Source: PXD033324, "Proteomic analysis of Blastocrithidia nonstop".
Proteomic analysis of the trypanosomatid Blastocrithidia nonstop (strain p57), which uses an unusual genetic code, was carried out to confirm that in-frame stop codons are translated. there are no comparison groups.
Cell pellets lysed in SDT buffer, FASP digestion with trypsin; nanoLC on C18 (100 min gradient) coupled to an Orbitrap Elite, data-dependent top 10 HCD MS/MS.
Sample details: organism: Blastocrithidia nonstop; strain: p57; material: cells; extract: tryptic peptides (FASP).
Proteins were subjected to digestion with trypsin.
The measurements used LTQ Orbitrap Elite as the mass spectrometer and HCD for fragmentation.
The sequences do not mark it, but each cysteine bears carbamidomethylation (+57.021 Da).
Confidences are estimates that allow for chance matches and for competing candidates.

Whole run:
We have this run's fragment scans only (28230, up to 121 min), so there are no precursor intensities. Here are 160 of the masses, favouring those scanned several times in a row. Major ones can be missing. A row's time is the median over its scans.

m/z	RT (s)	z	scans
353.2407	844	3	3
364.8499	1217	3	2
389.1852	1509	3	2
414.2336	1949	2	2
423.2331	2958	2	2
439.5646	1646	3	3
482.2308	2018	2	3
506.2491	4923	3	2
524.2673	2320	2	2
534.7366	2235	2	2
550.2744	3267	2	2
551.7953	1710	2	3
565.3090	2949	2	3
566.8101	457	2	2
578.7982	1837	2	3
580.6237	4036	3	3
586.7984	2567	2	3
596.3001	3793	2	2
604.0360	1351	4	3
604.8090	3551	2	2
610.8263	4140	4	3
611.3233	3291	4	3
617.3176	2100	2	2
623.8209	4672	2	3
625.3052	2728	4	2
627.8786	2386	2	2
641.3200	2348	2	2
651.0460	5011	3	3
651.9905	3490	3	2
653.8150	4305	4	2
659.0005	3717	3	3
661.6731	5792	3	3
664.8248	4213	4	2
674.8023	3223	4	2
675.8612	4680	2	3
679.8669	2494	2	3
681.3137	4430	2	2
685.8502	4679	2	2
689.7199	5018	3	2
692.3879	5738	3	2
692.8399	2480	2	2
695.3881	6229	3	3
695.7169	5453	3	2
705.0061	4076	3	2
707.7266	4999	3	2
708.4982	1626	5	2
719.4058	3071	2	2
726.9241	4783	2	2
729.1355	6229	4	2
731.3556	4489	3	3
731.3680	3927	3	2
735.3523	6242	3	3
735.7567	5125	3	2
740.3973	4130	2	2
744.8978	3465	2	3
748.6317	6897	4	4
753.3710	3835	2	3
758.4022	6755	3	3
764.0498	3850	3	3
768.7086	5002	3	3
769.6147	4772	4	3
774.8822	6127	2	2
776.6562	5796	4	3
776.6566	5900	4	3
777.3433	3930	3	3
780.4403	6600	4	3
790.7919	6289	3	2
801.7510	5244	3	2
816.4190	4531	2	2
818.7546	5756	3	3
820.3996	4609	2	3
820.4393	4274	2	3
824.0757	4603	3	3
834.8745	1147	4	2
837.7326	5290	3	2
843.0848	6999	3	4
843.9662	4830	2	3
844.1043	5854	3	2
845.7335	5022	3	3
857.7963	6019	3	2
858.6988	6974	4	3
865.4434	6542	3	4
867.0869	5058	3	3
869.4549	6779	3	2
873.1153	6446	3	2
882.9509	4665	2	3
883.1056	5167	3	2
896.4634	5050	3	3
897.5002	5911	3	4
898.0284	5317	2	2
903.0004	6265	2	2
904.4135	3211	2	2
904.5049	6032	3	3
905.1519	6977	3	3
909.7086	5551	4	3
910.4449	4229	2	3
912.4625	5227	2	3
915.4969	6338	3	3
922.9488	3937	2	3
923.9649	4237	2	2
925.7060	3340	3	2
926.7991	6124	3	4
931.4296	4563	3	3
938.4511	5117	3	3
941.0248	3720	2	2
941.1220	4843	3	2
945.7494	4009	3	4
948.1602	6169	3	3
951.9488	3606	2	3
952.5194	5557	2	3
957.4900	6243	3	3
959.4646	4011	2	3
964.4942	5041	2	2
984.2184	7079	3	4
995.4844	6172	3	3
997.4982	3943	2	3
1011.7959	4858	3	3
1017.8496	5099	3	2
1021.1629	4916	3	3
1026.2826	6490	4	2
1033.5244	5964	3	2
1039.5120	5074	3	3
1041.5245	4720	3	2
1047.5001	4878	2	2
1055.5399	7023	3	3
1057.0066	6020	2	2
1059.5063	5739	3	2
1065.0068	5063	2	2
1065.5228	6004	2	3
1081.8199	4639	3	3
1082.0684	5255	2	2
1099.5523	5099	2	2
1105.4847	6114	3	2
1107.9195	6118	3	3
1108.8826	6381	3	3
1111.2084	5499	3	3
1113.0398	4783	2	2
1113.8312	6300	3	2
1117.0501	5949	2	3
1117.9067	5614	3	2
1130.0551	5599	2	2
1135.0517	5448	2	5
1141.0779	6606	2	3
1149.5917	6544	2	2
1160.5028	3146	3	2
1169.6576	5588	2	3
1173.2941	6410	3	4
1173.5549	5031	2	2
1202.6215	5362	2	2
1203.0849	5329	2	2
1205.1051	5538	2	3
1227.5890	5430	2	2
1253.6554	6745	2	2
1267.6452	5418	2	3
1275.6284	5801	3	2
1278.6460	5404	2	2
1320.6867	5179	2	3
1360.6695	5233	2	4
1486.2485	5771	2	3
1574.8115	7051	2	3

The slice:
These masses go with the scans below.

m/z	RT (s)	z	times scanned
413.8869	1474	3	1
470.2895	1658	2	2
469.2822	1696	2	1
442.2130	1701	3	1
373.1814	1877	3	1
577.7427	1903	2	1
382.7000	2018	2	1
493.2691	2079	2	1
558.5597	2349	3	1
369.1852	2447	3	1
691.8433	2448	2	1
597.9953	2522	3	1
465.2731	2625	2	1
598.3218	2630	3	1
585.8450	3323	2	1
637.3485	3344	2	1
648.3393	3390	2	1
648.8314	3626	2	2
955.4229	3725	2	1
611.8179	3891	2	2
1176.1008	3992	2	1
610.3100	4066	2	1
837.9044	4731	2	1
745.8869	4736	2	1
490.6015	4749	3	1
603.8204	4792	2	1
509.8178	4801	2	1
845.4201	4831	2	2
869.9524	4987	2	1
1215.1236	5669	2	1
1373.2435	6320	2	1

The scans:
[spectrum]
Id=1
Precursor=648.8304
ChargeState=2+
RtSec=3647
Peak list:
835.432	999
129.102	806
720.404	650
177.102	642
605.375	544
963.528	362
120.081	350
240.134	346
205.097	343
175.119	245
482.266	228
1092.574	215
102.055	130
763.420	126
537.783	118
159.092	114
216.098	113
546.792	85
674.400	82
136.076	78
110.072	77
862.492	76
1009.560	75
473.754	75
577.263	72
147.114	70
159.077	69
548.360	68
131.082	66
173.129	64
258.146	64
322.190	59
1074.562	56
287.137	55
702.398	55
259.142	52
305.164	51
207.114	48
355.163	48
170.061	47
What each peak is:
  175.119 y1+
  322.190 y2+
  548.360 y4+
  605.375 y5+
  720.404 y6+
  835.432 y7+
  963.528 y8+
  482.266 y8++
  1092.574 y9+
  546.792 y9++
  205.097 b2+
  577.263 b5+
  305.164 y2-NH3+
  473.754 y8-NH3++
  1074.562 y9-H2O+
  537.783 y9-H2O++
  177.102 a2+
  240.134 int. EK-H2O
  258.146 int. EK
  102.055 E immonium
  120.081 F immonium
Possible peptides:
1. GFEKDN[Deamidated]GLLFR (99%)

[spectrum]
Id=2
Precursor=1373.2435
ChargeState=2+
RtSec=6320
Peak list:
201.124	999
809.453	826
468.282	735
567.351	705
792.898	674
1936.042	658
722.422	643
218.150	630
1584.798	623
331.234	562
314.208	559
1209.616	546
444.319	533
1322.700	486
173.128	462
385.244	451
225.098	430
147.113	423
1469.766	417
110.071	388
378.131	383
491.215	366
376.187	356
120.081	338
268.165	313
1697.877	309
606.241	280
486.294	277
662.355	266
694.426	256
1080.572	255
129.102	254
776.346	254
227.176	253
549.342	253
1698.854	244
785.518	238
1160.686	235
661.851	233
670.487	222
What each peak is:
  147.113 y1+
  218.150 y2+
  331.234 y3+
  444.319 y4+
  670.487 y6+
  785.518 y7+
  1160.686 y10+
  1936.042 y17+
  201.124 b2+
  314.208 b3+
  385.244 b4+
  486.294 b5+
  722.422 b7+
  809.453 b8+
  1080.572 b11+
  1209.616 b12+
  1322.700 b13+
  661.851 b13++
  1469.766 b14+
  1584.798 b15+
  792.898 b15++
  1697.877 b16+
  129.102 y1-H2O+
  468.282 b5-H2O+
  567.351 b6-H2O+
  173.128 a2+
  694.426 a7+
  225.098 int. HS
  227.176 int. LL
  376.187 int. LFD
  378.131 int. FDD
  491.215 int. DLFD
  110.071 H immonium
  120.081 F immonium
  662.355 b13++ isotope
Possible peptides:
1. TVIATVHSPSSELFDLFDDLLLLAK picked at isotope +1 (99%)

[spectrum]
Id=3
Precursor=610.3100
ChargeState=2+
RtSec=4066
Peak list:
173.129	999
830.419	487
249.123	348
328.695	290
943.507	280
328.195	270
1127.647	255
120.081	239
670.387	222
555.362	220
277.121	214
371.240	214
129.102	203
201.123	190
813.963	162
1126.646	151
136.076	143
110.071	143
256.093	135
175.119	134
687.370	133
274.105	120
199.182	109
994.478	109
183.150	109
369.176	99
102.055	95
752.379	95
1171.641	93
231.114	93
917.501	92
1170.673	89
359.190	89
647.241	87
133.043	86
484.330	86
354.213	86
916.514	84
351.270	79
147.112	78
What each peak is:
  175.119 y1+
  371.240 y3+
  484.330 y4+
  555.362 y5+
  670.387 y6+
  830.419 y7+
  943.507 y8+
  277.121 b2+
  354.213 y3-NH3+
  647.241 b5-H2O+
  102.055 a1+
  249.123 a2+
  120.081 F immonium
  133.043 C(cam) immonium
Possible peptides:
1. EFICDALPVR (99%)

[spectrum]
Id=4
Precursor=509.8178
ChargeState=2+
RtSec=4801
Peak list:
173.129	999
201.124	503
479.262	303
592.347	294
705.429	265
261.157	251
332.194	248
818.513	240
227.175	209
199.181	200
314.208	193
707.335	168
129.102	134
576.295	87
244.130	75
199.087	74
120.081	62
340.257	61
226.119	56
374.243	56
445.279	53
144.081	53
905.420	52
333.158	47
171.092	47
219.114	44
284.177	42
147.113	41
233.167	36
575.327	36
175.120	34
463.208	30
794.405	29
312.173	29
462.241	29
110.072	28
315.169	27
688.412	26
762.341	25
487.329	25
What each peak is:
  147.113 y1+
  261.157 y2+
  332.194 y3+
  479.262 y4+
  592.347 y5+
  705.429 y6+
  818.513 y7+
  201.124 b2+
  314.208 b3+
  129.102 y1-H2O+
  244.130 y2-NH3+
  315.169 y3-NH3+
  462.241 y4-NH3+
  575.327 y5-NH3+
  688.412 y6-NH3+
  173.129 a2+
  199.181 int. LL-CO
  219.114 int. FA
  227.175 int. LL
  333.158 int. FAN
  340.257 int. LLL
  374.243 int. LIF
  445.279 int. LIFA
  487.329 int. LLIF
  120.081 F immonium
Possible peptides:
1. SLLLIFANK (99%)

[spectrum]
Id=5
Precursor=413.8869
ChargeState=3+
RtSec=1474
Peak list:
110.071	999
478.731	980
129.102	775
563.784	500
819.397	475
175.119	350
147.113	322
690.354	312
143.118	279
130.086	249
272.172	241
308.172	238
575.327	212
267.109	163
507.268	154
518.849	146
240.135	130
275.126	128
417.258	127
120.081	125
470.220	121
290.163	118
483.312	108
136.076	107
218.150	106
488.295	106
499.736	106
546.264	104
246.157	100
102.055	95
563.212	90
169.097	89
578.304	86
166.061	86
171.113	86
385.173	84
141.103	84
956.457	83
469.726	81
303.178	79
What each peak is:
  147.113 y1+
  417.258 y3+
  488.295 y4+
  575.327 y5+
  690.354 y6+
  819.397 y7+
  956.457 y8+
  478.731 y8++
  563.784 y10++
  171.113 b2+
  129.102 y1-H2O+
  130.086 y1-NH3+
  469.726 y8-H2O++
  470.220 y8-NH3++
  143.118 a2+
  267.109 int. HE
  308.172 int. GIH
  102.055 E immonium
  110.071 H immonium
Possible peptides:
1. LGIHEDSANRK (99%)

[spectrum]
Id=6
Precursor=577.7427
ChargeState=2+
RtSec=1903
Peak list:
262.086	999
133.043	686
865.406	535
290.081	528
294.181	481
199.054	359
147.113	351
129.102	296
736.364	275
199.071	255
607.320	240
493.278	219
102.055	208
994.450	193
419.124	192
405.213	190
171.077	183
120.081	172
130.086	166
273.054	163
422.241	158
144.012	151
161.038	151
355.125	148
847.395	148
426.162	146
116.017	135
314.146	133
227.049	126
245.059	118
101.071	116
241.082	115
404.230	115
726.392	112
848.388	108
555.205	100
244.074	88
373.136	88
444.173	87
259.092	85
What each peak is:
  147.113 y1+
  294.181 y2+
  422.241 y3+
  493.278 y4+
  607.320 y5+
  736.364 y6+
  865.406 y7+
  994.450 y8+
  290.081 b2+
  419.124 b3+
  129.102 y1-H2O+
  130.086 y1-NH3+
  404.230 y3-H2O+
  405.213 y3-NH3+
  847.395 y7-H2O+
  848.388 y7-NH3+
  133.043 a1+
  262.086 a2+
  241.082 int. EE-H2O
  259.092 int. EE
  314.146 int. NAQ
  355.125 int. EEN-H2O
  373.136 int. EEN
  444.173 int. EENA
  101.071 Q immonium
  102.055 E immonium
  120.081 F immonium
Possible peptides:
1. CEEENAQFK (99%)

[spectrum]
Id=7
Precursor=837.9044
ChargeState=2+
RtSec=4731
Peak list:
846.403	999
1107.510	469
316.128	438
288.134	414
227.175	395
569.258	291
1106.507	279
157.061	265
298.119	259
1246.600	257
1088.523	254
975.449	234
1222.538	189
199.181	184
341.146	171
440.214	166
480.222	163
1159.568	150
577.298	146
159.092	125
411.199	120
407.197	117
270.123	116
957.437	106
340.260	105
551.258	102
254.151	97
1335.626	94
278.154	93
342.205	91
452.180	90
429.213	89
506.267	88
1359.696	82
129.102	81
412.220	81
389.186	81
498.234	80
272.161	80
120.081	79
What each peak is:
  278.154 y2+
  407.197 y3+
  506.267 y4+
  577.298 y5+
  846.403 y8+
  975.449 y9+
  1088.523 y10+
  1159.568 y11+
  1246.600 y12+
  1359.696 y13+
  316.128 b2+
  429.213 b3+
  129.102 y1-H2O+
  389.186 y3-H2O+
  957.437 y9-H2O+
  298.119 b2-H2O+
  411.199 b3-H2O+
  498.234 b4-H2O+
  288.134 a2+
  254.151 int. ISA-H2O
  272.161 int. ISA
  341.146 int. PGDA
  440.214 int. PGDAV
  569.258 int. PGDAVE
  159.092 W immonium
Possible peptides:
1. EWISALEPGDAVEMK (99%)

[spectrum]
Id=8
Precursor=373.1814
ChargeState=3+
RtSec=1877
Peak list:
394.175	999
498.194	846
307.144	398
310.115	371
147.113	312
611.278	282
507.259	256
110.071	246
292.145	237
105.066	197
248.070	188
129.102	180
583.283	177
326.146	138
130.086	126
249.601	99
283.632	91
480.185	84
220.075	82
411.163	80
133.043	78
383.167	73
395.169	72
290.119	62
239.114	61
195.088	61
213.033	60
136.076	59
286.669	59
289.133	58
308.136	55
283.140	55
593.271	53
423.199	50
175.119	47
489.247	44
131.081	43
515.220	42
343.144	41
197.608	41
What each peak is:
  147.113 y1+
  307.144 y2+
  394.175 y3+
  507.259 y4+
  326.146 b3+
  383.167 b4+
  498.194 b5+
  249.601 b5++
  611.278 b6+
  129.102 y1-H2O+
  130.086 y1-NH3+
  289.133 y2-H2O+
  290.119 y2-NH3+
  489.247 y4-H2O+
  308.136 b3-H2O+
  480.185 b5-H2O+
  593.271 b6-H2O+
  583.283 a6+
  195.088 int. HG
  220.075 int. SC-CO
  239.114 int. TH
  248.070 int. SC
  310.115 int. HGD
  411.163 int. THGD
  423.199 int. HGDI
  110.071 H immonium
  133.043 C(cam) immonium
Possible peptides:
1. STHGDILSCK (99%)

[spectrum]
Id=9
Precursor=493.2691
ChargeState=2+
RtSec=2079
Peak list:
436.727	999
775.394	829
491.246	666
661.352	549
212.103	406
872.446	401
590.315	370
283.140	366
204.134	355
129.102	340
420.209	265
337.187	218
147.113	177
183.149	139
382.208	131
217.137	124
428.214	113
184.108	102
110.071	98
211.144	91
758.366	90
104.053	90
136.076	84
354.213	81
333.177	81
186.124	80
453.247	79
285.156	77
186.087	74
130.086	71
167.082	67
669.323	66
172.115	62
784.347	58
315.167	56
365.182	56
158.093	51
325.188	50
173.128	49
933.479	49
What each peak is:
  147.113 y1+
  204.134 y2+
  333.177 y3+
  420.209 y4+
  491.246 y5+
  590.315 y6+
  661.352 y7+
  775.394 y8+
  872.446 y9+
  436.727 y9++
  211.144 b2+
  325.188 b3+
  129.102 y1-H2O+
  130.086 y1-NH3+
  186.124 y2-H2O+
  315.167 y3-H2O+
  758.366 y8-NH3+
  428.214 y9-NH3++
  183.149 a2+
  158.093 int. NA-CO
  184.108 int. PN-CO
  186.087 int. NA
  212.103 int. PN
  283.140 int. PNA
  285.156 int. NAV
  382.208 int. PNAV
  453.247 int. PNAVA
Possible peptides:
1. IPNAVASEGK (99%)

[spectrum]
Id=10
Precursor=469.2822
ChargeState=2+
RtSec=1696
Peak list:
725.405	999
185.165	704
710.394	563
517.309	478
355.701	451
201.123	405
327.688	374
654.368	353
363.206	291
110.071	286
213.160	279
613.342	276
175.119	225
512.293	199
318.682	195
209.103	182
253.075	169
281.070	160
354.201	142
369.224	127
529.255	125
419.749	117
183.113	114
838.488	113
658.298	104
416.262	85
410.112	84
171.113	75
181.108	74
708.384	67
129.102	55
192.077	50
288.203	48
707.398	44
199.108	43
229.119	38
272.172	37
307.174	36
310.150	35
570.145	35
What each peak is:
  175.119 y1+
  288.203 y2+
  416.262 y3+
  517.309 y4+
  654.368 y5+
  327.688 y5++
  725.405 y6+
  363.206 y6++
  838.488 y7+
  419.749 y7++
  213.160 b2+
  318.682 y5-H2O++
  707.398 y6-H2O+
  708.384 y6-NH3+
  354.201 y6-H2O++
  185.165 a2+
  181.108 int. AH-CO
  209.103 int. AH
  310.150 int. AHT
  110.071 H immonium
Possible peptides:
1. VIAHTQLR (99%)

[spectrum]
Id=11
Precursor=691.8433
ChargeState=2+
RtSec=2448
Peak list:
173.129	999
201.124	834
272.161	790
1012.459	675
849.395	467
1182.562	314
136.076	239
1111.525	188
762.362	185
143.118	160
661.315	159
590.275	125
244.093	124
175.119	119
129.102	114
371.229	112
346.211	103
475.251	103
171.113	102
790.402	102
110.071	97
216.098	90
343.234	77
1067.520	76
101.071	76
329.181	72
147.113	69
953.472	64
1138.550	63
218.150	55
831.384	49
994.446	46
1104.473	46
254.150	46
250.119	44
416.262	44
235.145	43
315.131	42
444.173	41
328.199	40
What each peak is:
  147.113 y1+
  218.150 y2+
  346.211 y3+
  475.251 y4+
  590.275 y5+
  661.315 y6+
  762.362 y7+
  849.395 y8+
  1012.459 y9+
  1111.525 y10+
  1182.562 y11+
  201.124 b2+
  272.161 b3+
  371.229 b4+
  129.102 y1-H2O+
  328.199 y3-H2O+
  329.181 y3-NH3+
  831.384 y8-H2O+
  994.446 y9-H2O+
  254.150 b3-H2O+
  173.129 a2+
  343.234 a4+
  143.118 int. VA-CO
  171.113 int. VA
  444.173 int. ADEQ
  101.071 Q immonium
  136.076 Y immonium
Possible peptides:
1. TVAVYSTADEQAK (99%)

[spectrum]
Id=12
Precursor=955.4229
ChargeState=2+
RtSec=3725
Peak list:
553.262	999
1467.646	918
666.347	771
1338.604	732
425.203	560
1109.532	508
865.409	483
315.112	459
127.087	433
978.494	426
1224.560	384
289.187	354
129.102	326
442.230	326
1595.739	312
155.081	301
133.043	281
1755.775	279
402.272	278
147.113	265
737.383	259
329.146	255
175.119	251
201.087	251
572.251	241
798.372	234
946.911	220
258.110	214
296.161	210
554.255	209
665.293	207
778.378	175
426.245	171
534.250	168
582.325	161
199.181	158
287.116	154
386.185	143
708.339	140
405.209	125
What each peak is:
  175.119 y1+
  405.209 y3+
  534.250 y4+
  665.293 y5+
  778.378 y6+
  865.409 y7+
  978.494 y8+
  1109.532 y9+
  1224.560 y10+
  1338.604 y11+
  1467.646 y12+
  1595.739 y13+
  798.372 y13++
  1755.775 y14+
  155.081 b2+
  315.112 b3+
  572.251 b5+
  127.087 a2+
  287.116 a3+
  946.911 prec-NH3++
  386.185 int. PCK
  133.043 C(cam) immonium
Possible peptides:
1. GPCKENDMLSLMETER (99%)

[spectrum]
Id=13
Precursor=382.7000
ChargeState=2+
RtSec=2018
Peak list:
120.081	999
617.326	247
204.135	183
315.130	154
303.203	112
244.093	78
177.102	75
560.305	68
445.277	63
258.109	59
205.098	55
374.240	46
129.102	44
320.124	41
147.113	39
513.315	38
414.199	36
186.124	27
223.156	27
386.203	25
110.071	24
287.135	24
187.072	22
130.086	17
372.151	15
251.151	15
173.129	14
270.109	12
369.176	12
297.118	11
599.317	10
What each peak is:
  147.113 y1+
  204.135 y2+
  303.203 y3+
  374.240 y4+
  445.277 y5+
  560.305 y6+
  617.326 y7+
  205.098 b2+
  320.124 b3+
  129.102 y1-H2O+
  130.086 y1-NH3+
  186.124 y2-H2O+
  599.317 y7-H2O+
  177.102 a2+
  187.072 int. DA
  244.093 int. GDA
  258.109 int. DAA
  315.130 int. GDAA
  120.081 F immonium
Possible peptides:
1. FGDAAVGK (99%)

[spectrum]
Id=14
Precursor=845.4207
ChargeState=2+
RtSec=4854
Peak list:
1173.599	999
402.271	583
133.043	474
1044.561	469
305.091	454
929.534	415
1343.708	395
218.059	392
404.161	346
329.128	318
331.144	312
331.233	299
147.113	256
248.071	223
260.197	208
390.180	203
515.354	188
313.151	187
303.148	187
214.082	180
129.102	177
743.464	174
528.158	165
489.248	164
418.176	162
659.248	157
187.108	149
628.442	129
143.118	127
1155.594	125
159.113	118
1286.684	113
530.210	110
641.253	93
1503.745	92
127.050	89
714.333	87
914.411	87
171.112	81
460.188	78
What each peak is:
  147.113 y1+
  260.197 y2+
  331.233 y3+
  402.271 y4+
  929.534 y9+
  1044.561 y10+
  1173.599 y11+
  1286.684 y12+
  1343.708 y13+
  1503.745 y14+
  187.108 b2+
  404.161 b4+
  129.102 y1-H2O+
  1155.594 y11-H2O+
  329.128 b3-H2O+
  159.113 a2+
  143.118 int. GI-CO
  171.112 int. GI
  218.059 int. CG
  248.071 int. SC
  305.091 int. SCG
  331.144 int. CGI
  418.176 int. SCGI
  460.188 int. CGIE
  133.043 C(cam) immonium
Possible peptides:
1. VSCGIEDAEDLVAALK (98%)

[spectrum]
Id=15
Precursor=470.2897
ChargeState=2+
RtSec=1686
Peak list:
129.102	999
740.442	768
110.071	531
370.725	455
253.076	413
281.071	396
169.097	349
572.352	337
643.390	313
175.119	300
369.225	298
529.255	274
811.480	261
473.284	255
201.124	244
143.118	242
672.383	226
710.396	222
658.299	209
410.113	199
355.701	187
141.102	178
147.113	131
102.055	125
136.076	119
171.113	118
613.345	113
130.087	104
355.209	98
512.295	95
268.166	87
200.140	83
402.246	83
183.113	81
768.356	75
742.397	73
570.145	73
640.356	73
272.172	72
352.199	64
What each peak is:
  175.119 y1+
  402.246 y4+
  473.284 y5+
  572.352 y6+
  643.390 y7+
  740.442 y8+
  370.725 y8++
  811.480 y9+
  200.140 b2+
  183.113 b2-NH3+
  268.166 int. PAV
Possible peptides:
1. KAPAVAAGVR (99%)

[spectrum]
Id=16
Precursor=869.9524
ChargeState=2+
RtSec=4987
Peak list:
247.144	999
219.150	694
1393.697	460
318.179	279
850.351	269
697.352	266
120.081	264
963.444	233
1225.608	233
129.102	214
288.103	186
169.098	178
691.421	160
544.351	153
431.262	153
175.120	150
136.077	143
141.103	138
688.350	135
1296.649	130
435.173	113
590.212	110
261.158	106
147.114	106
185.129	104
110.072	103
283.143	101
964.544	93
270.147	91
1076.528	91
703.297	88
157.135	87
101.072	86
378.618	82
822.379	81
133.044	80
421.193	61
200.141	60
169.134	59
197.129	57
What each peak is:
  147.114 y1+
  261.158 y2+
  318.179 y3+
  431.262 y4+
  544.351 y5+
  691.421 y6+
  964.544 y8+
  1225.608 y10+
  1296.649 y11+
  1393.697 y12+
  697.352 y12++
  247.144 b2+
  129.102 y1-H2O+
  688.350 y12-H2O++
  219.150 a2+
  141.103 int. PA-CO
  169.098 int. PA
  169.134 int. VP-CO
  197.129 int. VP
  270.147 int. PAT
  421.193 int. CIF
  590.212 int. PATCC
  703.297 int. PATCCI
  120.081 F immonium
  133.044 C(cam) immonium
Possible peptides:
1. VFVPATCCIFLIGNK (99%)

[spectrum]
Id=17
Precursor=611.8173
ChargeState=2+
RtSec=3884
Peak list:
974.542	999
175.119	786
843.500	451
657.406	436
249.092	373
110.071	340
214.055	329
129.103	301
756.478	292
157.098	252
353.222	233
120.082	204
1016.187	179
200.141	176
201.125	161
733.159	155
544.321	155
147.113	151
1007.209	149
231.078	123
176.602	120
What each peak is:
  175.119 y1+
  544.321 y5+
  657.406 y6+
  756.478 y7+
  843.500 y8+
  974.542 y9+
  249.092 b2+
  231.078 b2-H2O+
Possible peptides:
1. TM[Oxidation]MSVLANALR (99%)

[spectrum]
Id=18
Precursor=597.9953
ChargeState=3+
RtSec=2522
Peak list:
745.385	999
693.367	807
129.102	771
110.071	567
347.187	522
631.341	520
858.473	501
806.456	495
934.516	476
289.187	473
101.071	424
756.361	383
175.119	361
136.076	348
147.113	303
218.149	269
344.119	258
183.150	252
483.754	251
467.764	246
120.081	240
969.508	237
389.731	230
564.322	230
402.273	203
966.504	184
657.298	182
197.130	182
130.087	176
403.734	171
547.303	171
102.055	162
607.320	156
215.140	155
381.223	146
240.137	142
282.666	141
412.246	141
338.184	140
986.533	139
What each peak is:
  147.113 y1+
  218.149 y2+
  289.187 y3+
  402.273 y4+
  631.341 y7+
  745.385 y8+
  858.473 y9+
  986.533 y10+
  564.322 b5+
  282.666 b5++
  693.367 b6+
  347.187 b6++
  806.456 b7+
  403.734 b7++
  934.516 b8+
  467.764 b8++
  129.102 y1-H2O+
  130.087 y1-NH3+
  969.508 y10-NH3+
  547.303 b5-NH3+
  338.184 b6-H2O++
  344.119 int. NGGD
  101.071 Q immonium
  102.055 E immonium
  110.071 H immonium
Possible peptides:
1. KAHVQEIQINGGDIAAK (99%)

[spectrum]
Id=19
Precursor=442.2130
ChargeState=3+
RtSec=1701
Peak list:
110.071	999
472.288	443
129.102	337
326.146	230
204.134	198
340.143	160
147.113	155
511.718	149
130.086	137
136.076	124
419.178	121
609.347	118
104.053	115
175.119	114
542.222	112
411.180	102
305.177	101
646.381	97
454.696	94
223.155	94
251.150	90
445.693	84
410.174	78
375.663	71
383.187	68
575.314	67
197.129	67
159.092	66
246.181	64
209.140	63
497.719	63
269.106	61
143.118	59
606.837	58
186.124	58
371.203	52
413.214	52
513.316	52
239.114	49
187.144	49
What each peak is:
  147.113 y1+
  204.134 y2+
  575.314 y6+
  251.150 b2+
  411.180 b3+
  542.222 b4+
  340.143 b5++
  375.663 b6++
  419.178 b7++
  454.696 b8++
  511.718 b9++
  129.102 y1-H2O+
  130.086 y1-NH3+
  186.124 y2-H2O+
  410.174 b7-H2O++
  445.693 b8-H2O++
  223.155 a2+
  383.187 a3+
  269.106 int. MH
  104.053 M immonium
  110.071 H immonium
Possible peptides:
1. HLCMHASANVGK (99%)

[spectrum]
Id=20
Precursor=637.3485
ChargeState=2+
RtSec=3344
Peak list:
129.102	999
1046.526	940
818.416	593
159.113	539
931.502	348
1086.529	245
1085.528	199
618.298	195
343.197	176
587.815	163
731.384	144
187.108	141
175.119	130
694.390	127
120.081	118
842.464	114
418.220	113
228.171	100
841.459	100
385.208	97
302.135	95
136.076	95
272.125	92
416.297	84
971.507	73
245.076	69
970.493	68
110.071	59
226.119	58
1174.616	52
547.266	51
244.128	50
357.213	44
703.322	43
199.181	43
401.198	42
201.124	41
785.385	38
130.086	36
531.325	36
What each peak is:
  175.119 y1+
  418.220 y3+
  547.266 y4+
  618.298 y5+
  731.384 y6+
  818.416 y7+
  931.502 y8+
  1046.526 y9+
  1174.616 y10+
  587.815 y10++
  228.171 b2+
  343.197 b3+
  201.124 int. IS
  244.128 int. KD
  357.213 int. KDI
Possible peptides:
1. VKDISLAEWGR (99%)

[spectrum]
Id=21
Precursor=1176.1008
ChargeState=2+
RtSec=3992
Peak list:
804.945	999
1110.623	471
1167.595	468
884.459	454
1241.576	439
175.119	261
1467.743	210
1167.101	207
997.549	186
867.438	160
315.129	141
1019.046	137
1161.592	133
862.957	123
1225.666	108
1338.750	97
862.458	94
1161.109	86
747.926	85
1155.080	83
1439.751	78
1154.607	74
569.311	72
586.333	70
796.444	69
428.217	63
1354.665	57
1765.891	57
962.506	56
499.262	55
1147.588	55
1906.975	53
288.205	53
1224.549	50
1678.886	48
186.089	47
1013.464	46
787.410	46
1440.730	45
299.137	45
What each peak is:
  175.119 y1+
  288.205 y2+
  586.333 y5+
  787.410 y8+
  884.459 y9+
  997.549 y10+
  1110.623 y11+
  1225.666 y12+
  1338.750 y13+
  747.926 y14++
  804.945 y15++
  862.458 y16++
  962.506 y18++
  1019.046 y19++
  186.089 b2+
  315.129 b3+
  428.217 b4+
  1013.464 b9+
  1241.576 b11+
  1354.665 b12+
  1467.743 b13+
  1765.891 b17+
  569.311 y5-NH3+
  867.438 y9-NH3+
  796.444 y15-NH3++
  1906.975 y18-NH3+
  1224.549 b11-NH3+
  1439.751 a13+
  1167.101 prec-H2O++
  1167.595 prec-NH3++
  299.137 int. SPN
  499.262 int. DNRL
  862.957 y16++ isotope
Possible peptides:
1. ANELAEDNRLDILPGGSPNSLR (99%)

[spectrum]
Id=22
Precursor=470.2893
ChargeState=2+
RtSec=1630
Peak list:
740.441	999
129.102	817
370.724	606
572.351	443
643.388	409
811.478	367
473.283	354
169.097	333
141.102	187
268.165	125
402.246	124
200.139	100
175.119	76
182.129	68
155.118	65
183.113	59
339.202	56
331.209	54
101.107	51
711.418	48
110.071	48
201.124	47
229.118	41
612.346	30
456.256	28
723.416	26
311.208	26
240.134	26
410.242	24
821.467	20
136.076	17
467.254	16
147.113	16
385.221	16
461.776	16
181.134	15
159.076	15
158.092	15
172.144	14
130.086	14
Same precursor as scan 15. The peaks in common include that scan's y1+, y4+, y5+, y6+, y7+, y8+, y8++ and y9+.
What each peak is:
  175.119 y1+
  331.209 y3+
  402.246 y4+
  473.283 y5+
  572.351 y6+
  643.388 y7+
  740.441 y8+
  370.724 y8++
  811.478 y9+
  200.139 b2+
  158.092 y1-NH3+
  385.221 y4-NH3+
  456.256 y5-NH3+
  723.416 y8-NH3+
  182.129 b2-H2O+
  183.113 b2-NH3+
  101.107 a1+
  172.144 a2+
  461.776 prec-NH3++
  141.102 int. AP-CO
  169.097 int. AP
  240.134 int. APA
  268.165 int. PAV
  339.202 int. APAV
  410.242 int. PAVAA
Possible peptides:
1. KAPAVAAGVR (99%)

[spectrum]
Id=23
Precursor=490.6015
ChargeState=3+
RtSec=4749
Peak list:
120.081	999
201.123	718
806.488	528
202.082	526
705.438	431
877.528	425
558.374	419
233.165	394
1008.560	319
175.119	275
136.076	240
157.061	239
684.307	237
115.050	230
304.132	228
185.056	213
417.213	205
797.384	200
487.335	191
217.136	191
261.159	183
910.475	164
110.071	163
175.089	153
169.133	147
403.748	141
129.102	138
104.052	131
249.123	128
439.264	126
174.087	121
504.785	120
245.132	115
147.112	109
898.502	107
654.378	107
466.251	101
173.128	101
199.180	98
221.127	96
What each peak is:
  147.112 y1+
  487.335 y4+
  558.374 y5+
  705.438 y6+
  806.488 y7+
  403.748 y7++
  877.528 y8+
  439.264 y8++
  1008.560 y9+
  504.785 y9++
  202.082 b2+
  129.102 y1-H2O+
  185.056 b2-NH3+
  174.087 a2+
  217.136 int. IM-CO
  221.127 int. TF-CO
  233.165 int. FI-CO
  245.132 int. IM
  249.123 int. TF
  261.159 int. FI
  304.132 int. MAT
  104.052 M immonium
  120.081 F immonium
Possible peptides:
1. SNFIMATFAALRK (99%)

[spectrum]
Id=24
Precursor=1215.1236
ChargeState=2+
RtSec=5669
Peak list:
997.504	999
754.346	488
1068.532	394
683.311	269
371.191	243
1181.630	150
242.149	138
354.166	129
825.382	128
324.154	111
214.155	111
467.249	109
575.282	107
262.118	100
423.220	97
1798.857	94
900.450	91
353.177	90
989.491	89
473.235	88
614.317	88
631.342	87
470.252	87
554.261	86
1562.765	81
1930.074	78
What each peak is:
  575.282 y5+
  900.450 y8+
  997.504 y9+
  1068.532 y10+
  1181.630 y11+
  242.149 b2+
  371.191 b3+
  631.342 b5+
  353.177 b3-H2O+
  354.166 b3-NH3+
  467.249 b4-NH3+
  614.317 b5-NH3+
  214.155 a2+
  262.118 int. FN
  324.154 int. PPE
  423.220 int. PPEV
  554.261 int. PPEVM
Possible peptides:
1. QLELFNFDQLLAPPEVMEAPK (90%)

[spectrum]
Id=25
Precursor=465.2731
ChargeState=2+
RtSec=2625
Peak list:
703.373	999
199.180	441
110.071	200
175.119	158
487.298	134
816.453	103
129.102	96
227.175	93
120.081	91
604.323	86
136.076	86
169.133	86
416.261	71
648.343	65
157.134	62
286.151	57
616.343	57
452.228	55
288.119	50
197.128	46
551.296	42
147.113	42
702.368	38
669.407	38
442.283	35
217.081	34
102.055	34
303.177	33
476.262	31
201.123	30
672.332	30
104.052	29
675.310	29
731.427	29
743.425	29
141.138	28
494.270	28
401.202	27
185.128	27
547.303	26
What each peak is:
  175.119 y1+
  303.177 y2+
  416.261 y3+
  487.298 y4+
  616.343 y5+
  703.373 y6+
  816.453 y7+
  227.175 b2+
  286.151 y2-NH3+
  199.180 a2+
  157.134 int. AI-CO
  185.128 int. AI
  201.123 int. IS
  217.081 int. SE
  288.119 int. SEA
  401.202 int. ISEA
  102.055 E immonium
Possible peptides:
1. LISEAIQR (50%)
2. ILSEALQR (50%)
I/L variants: identical fragment masses.

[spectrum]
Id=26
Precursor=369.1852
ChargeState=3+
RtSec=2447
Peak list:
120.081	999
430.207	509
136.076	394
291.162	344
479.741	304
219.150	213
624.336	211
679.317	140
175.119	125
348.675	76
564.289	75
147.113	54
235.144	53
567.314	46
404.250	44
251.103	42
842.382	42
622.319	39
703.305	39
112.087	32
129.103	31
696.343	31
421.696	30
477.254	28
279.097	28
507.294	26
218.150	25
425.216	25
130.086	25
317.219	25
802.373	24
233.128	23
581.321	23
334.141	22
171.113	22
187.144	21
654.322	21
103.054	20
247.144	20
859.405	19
What each peak is:
  175.119 y1+
  581.321 y4+
  291.162 y4++
  696.343 y5+
  348.675 y5++
  859.405 y6+
  430.207 y6++
  479.741 y7++
  247.144 b2+
  477.254 y3-NH3+
  564.289 y4-NH3+
  679.317 y5-NH3+
  842.382 y6-NH3+
  421.696 y6-NH3++
  219.150 a2+
  251.103 int. SY
  279.097 int. YD
  112.087 R-NH3 immonium
  120.081 F immonium
  136.076 Y immonium
Possible peptides:
1. FVYDSYRR (99%)

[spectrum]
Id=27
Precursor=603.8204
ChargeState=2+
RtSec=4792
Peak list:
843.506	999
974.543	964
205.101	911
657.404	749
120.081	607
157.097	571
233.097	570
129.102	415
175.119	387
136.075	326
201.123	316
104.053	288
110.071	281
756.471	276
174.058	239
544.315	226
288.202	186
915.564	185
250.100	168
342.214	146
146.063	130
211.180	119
Relative to scan 17, this peptide measures about 15.99 Da lighter. Shared peaks include that scan's y1+, y5+, y6+, y7+, y8+ and y9+. Shifted by that mass: that scan's b2+ to 233.097.
What each peak is:
  175.119 y1+
  288.202 y2+
  544.315 y5+
  657.404 y6+
  756.471 y7+
  843.506 y8+
  974.543 y9+
  233.097 b2+
  342.214 y3-NH3+
  205.101 a2+
  104.053 M immonium
Possible peptides:
1. TMMSVLANALR (99%)

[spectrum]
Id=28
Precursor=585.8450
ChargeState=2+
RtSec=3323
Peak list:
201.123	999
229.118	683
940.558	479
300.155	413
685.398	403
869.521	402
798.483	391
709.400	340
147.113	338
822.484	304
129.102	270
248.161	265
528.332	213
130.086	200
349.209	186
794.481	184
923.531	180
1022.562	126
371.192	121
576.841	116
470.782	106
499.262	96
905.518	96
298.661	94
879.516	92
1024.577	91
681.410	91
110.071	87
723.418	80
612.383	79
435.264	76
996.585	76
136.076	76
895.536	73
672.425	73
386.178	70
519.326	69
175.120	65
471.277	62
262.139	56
What each peak is:
  147.113 y1+
  248.161 y2+
  349.209 y3+
  672.425 y6+
  528.332 y9++
  386.178 b3+
  499.262 b4+
  298.661 b5++
  709.400 b6+
  822.484 b7+
  923.531 b8+
  1024.577 b9+
  129.102 y1-H2O+
  130.086 y1-NH3+
  519.326 y9-H2O++
  905.518 b8-H2O+
  895.536 a8+
  996.585 a9+
  576.841 prec-H2O++
Possible peptides:
1. DNRLPLLTTK (99%)

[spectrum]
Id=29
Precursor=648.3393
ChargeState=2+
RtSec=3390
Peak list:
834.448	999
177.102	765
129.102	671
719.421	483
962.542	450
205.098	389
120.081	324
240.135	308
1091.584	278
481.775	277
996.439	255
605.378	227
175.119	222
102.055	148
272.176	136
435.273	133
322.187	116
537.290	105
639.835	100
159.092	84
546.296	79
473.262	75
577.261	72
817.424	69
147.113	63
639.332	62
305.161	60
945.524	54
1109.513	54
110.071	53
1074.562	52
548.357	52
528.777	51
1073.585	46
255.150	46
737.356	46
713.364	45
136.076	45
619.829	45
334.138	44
Compared with scan 1, this peptide measures about 0.98 Da lighter. Recurring here: that scan's b2+, b5+, y1+, y2+, y4+ and y5+. Moved by the same mass, divided by the ion's charge: that scan's y6+ to 719.421, y7+ to 834.448, y8+ to 962.542, y8++ to 481.775, y9+ to 1091.584.
What each peak is:
  175.119 y1+
  322.187 y2+
  435.273 y3+
  548.357 y4+
  605.378 y5+
  719.421 y6+
  834.448 y7+
  962.542 y8+
  481.775 y8++
  1091.584 y9+
  546.296 y9++
  619.829 y10++
  205.098 b2+
  334.138 b3+
  577.261 b5+
  305.161 y2-NH3+
  817.424 y7-NH3+
  945.524 y8-NH3+
  473.262 y8-NH3++
  1074.562 y9-NH3+
  537.290 y9-H2O++
  177.102 a2+
  639.332 prec-H2O++
  639.835 prec-NH3++
  102.055 E immonium
  120.081 F immonium
Possible peptides:
1. GFEKDNGLLFR (99%)

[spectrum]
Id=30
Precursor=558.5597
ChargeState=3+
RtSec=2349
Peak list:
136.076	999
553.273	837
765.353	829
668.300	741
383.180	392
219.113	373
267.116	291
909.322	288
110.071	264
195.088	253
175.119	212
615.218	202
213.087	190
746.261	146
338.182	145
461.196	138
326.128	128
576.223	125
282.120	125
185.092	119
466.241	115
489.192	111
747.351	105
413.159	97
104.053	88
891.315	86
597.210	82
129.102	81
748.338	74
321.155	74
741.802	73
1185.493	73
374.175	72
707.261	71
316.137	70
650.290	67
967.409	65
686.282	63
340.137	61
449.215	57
What each peak is:
  175.119 y1+
  338.182 y2+
  466.241 y3+
  553.273 y4+
  668.300 y5+
  765.353 y6+
  383.180 y6++
  967.409 y8+
  1185.493 y10+
  489.192 b4+
  576.223 b5+
  707.261 b6+
  909.322 b8+
  321.155 y2-NH3+
  449.215 y3-NH3+
  650.290 y5-H2O+
  374.175 y6-H2O++
  891.315 b8-H2O+
  267.116 a2+
  461.196 a4+
  185.092 int. DP-CO
  195.088 int. GH
  213.087 int. DP
  282.120 int. GHS
  326.128 int. MGH
  413.159 int. MGHS
  104.053 M immonium
  110.071 H immonium
  136.076 Y immonium
Possible peptides:
1. YMGHSMSDPDSQYR (99%)

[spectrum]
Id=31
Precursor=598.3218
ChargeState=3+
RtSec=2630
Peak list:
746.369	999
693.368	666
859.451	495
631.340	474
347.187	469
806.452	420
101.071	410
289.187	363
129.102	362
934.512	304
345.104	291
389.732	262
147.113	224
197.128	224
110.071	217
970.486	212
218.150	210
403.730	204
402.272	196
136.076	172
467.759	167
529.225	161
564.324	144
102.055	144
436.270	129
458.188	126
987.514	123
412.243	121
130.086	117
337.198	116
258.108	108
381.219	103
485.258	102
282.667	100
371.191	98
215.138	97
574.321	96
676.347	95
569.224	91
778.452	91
Compared with scan 18, this peptide measures about 0.98 Da heavier. Shared peaks include that scan's b7++, b8+, b8++, y1+, y2+, y3+, y4+ and y7+. Moved by the same mass: scan 18's y8+ to 746.369, y9+ to 859.451, y10+ to 987.514.
What each peak is:
  147.113 y1+
  218.150 y2+
  289.187 y3+
  402.272 y4+
  574.321 y6+
  631.340 y7+
  746.369 y8+
  859.451 y9+
  987.514 y10+
  337.198 b3+
  436.270 b4+
  564.324 b5+
  282.667 b5++
  693.368 b6+
  347.187 b6++
  806.452 b7+
  403.730 b7++
  934.512 b8+
  467.759 b8++
  129.102 y1-H2O+
  130.086 y1-NH3+
  970.486 y10-NH3+
  485.258 y10-H2O++
  676.347 b6-NH3+
  778.452 a7+
  258.108 int. QE
  345.104 int. N[Deamidated]GGD
  371.191 int. QEI
  101.071 Q immonium
  102.055 E immonium
  110.071 H immonium
Possible peptides:
1. KAHVQEIQIN[Deamidated]GGDIAAK (99%)

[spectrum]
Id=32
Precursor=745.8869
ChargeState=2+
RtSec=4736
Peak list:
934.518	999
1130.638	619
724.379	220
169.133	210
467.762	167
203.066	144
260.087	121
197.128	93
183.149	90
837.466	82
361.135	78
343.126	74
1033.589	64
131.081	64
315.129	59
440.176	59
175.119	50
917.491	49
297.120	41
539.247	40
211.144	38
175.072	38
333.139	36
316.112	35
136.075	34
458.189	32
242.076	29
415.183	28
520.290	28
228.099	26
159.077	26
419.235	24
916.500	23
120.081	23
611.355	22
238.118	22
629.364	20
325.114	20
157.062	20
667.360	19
What each peak is:
  175.119 y1+
  520.290 y4+
  667.360 y5+
  724.379 y6+
  837.466 y7+
  419.235 y7++
  934.518 y8+
  467.762 y8++
  1033.589 y9+
  1130.638 y10+
  203.066 b2+
  260.087 b3+
  361.135 b4+
  458.189 b5+
  916.500 y8-H2O+
  917.491 y8-NH3+
  242.076 b3-H2O+
  343.126 b4-H2O+
  440.176 b5-H2O+
  539.247 b6-H2O+
  175.072 a2+
  333.139 a4+
  131.081 int. GT-CO
  159.077 int. GT
  169.133 int. PV-CO
  183.149 int. PI-CO
  197.128 int. PV
  211.144 int. PI
  611.355 int. PVPIGF
  629.364 int. PIGFTI
  120.081 F immonium
Possible peptides:
1. SDGTPVPIGFTIMR (99%)

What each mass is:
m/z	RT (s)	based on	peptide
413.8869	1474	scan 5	LGIHEDSANRK
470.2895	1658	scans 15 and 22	KAPAVAAGVR
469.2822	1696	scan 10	VIAHTQLR
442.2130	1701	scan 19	HLCMHASANVGK
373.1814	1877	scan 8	STHGDILSCK
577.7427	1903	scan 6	CEEENAQFK
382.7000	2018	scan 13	FGDAAVGK
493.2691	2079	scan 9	IPNAVASEGK
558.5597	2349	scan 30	YMGHSMSDPDSQYR
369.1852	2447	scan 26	FVYDSYRR
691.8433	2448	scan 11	TVAVYSTADEQAK
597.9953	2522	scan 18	KAHVQEIQINGGDIAAK
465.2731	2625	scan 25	LISEAIQR (I or L uncertain)
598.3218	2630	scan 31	KAHVQEIQIN[Deamidated]GGDIAAK
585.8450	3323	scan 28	DNRLPLLTTK
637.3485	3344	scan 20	VKDISLAEWGR
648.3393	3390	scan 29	GFEKDNGLLFR
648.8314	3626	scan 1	GFEKDN[Deamidated]GLLFR
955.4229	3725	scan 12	GPCKENDMLSLMETER
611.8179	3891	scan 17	TM[Oxidation]MSVLANALR
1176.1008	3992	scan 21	ANELAEDNRLDILPGGSPNSLR
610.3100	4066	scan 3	EFICDALPVR
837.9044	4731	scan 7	EWISALEPGDAVEMK
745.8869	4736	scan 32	SDGTPVPIGFTIMR
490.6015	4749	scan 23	SNFIMATFAALRK
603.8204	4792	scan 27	TMMSVLANALR
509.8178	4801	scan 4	SLLLIFANK
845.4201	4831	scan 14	VSCGIEDAEDLVAALK
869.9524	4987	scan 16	VFVPATCCIFLIGNK
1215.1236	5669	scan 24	QLELFNFDQLLAPPEVMEAPK
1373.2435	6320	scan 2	TVIATVHSPSSELFDLFDDLLLLAK picked at isotope +1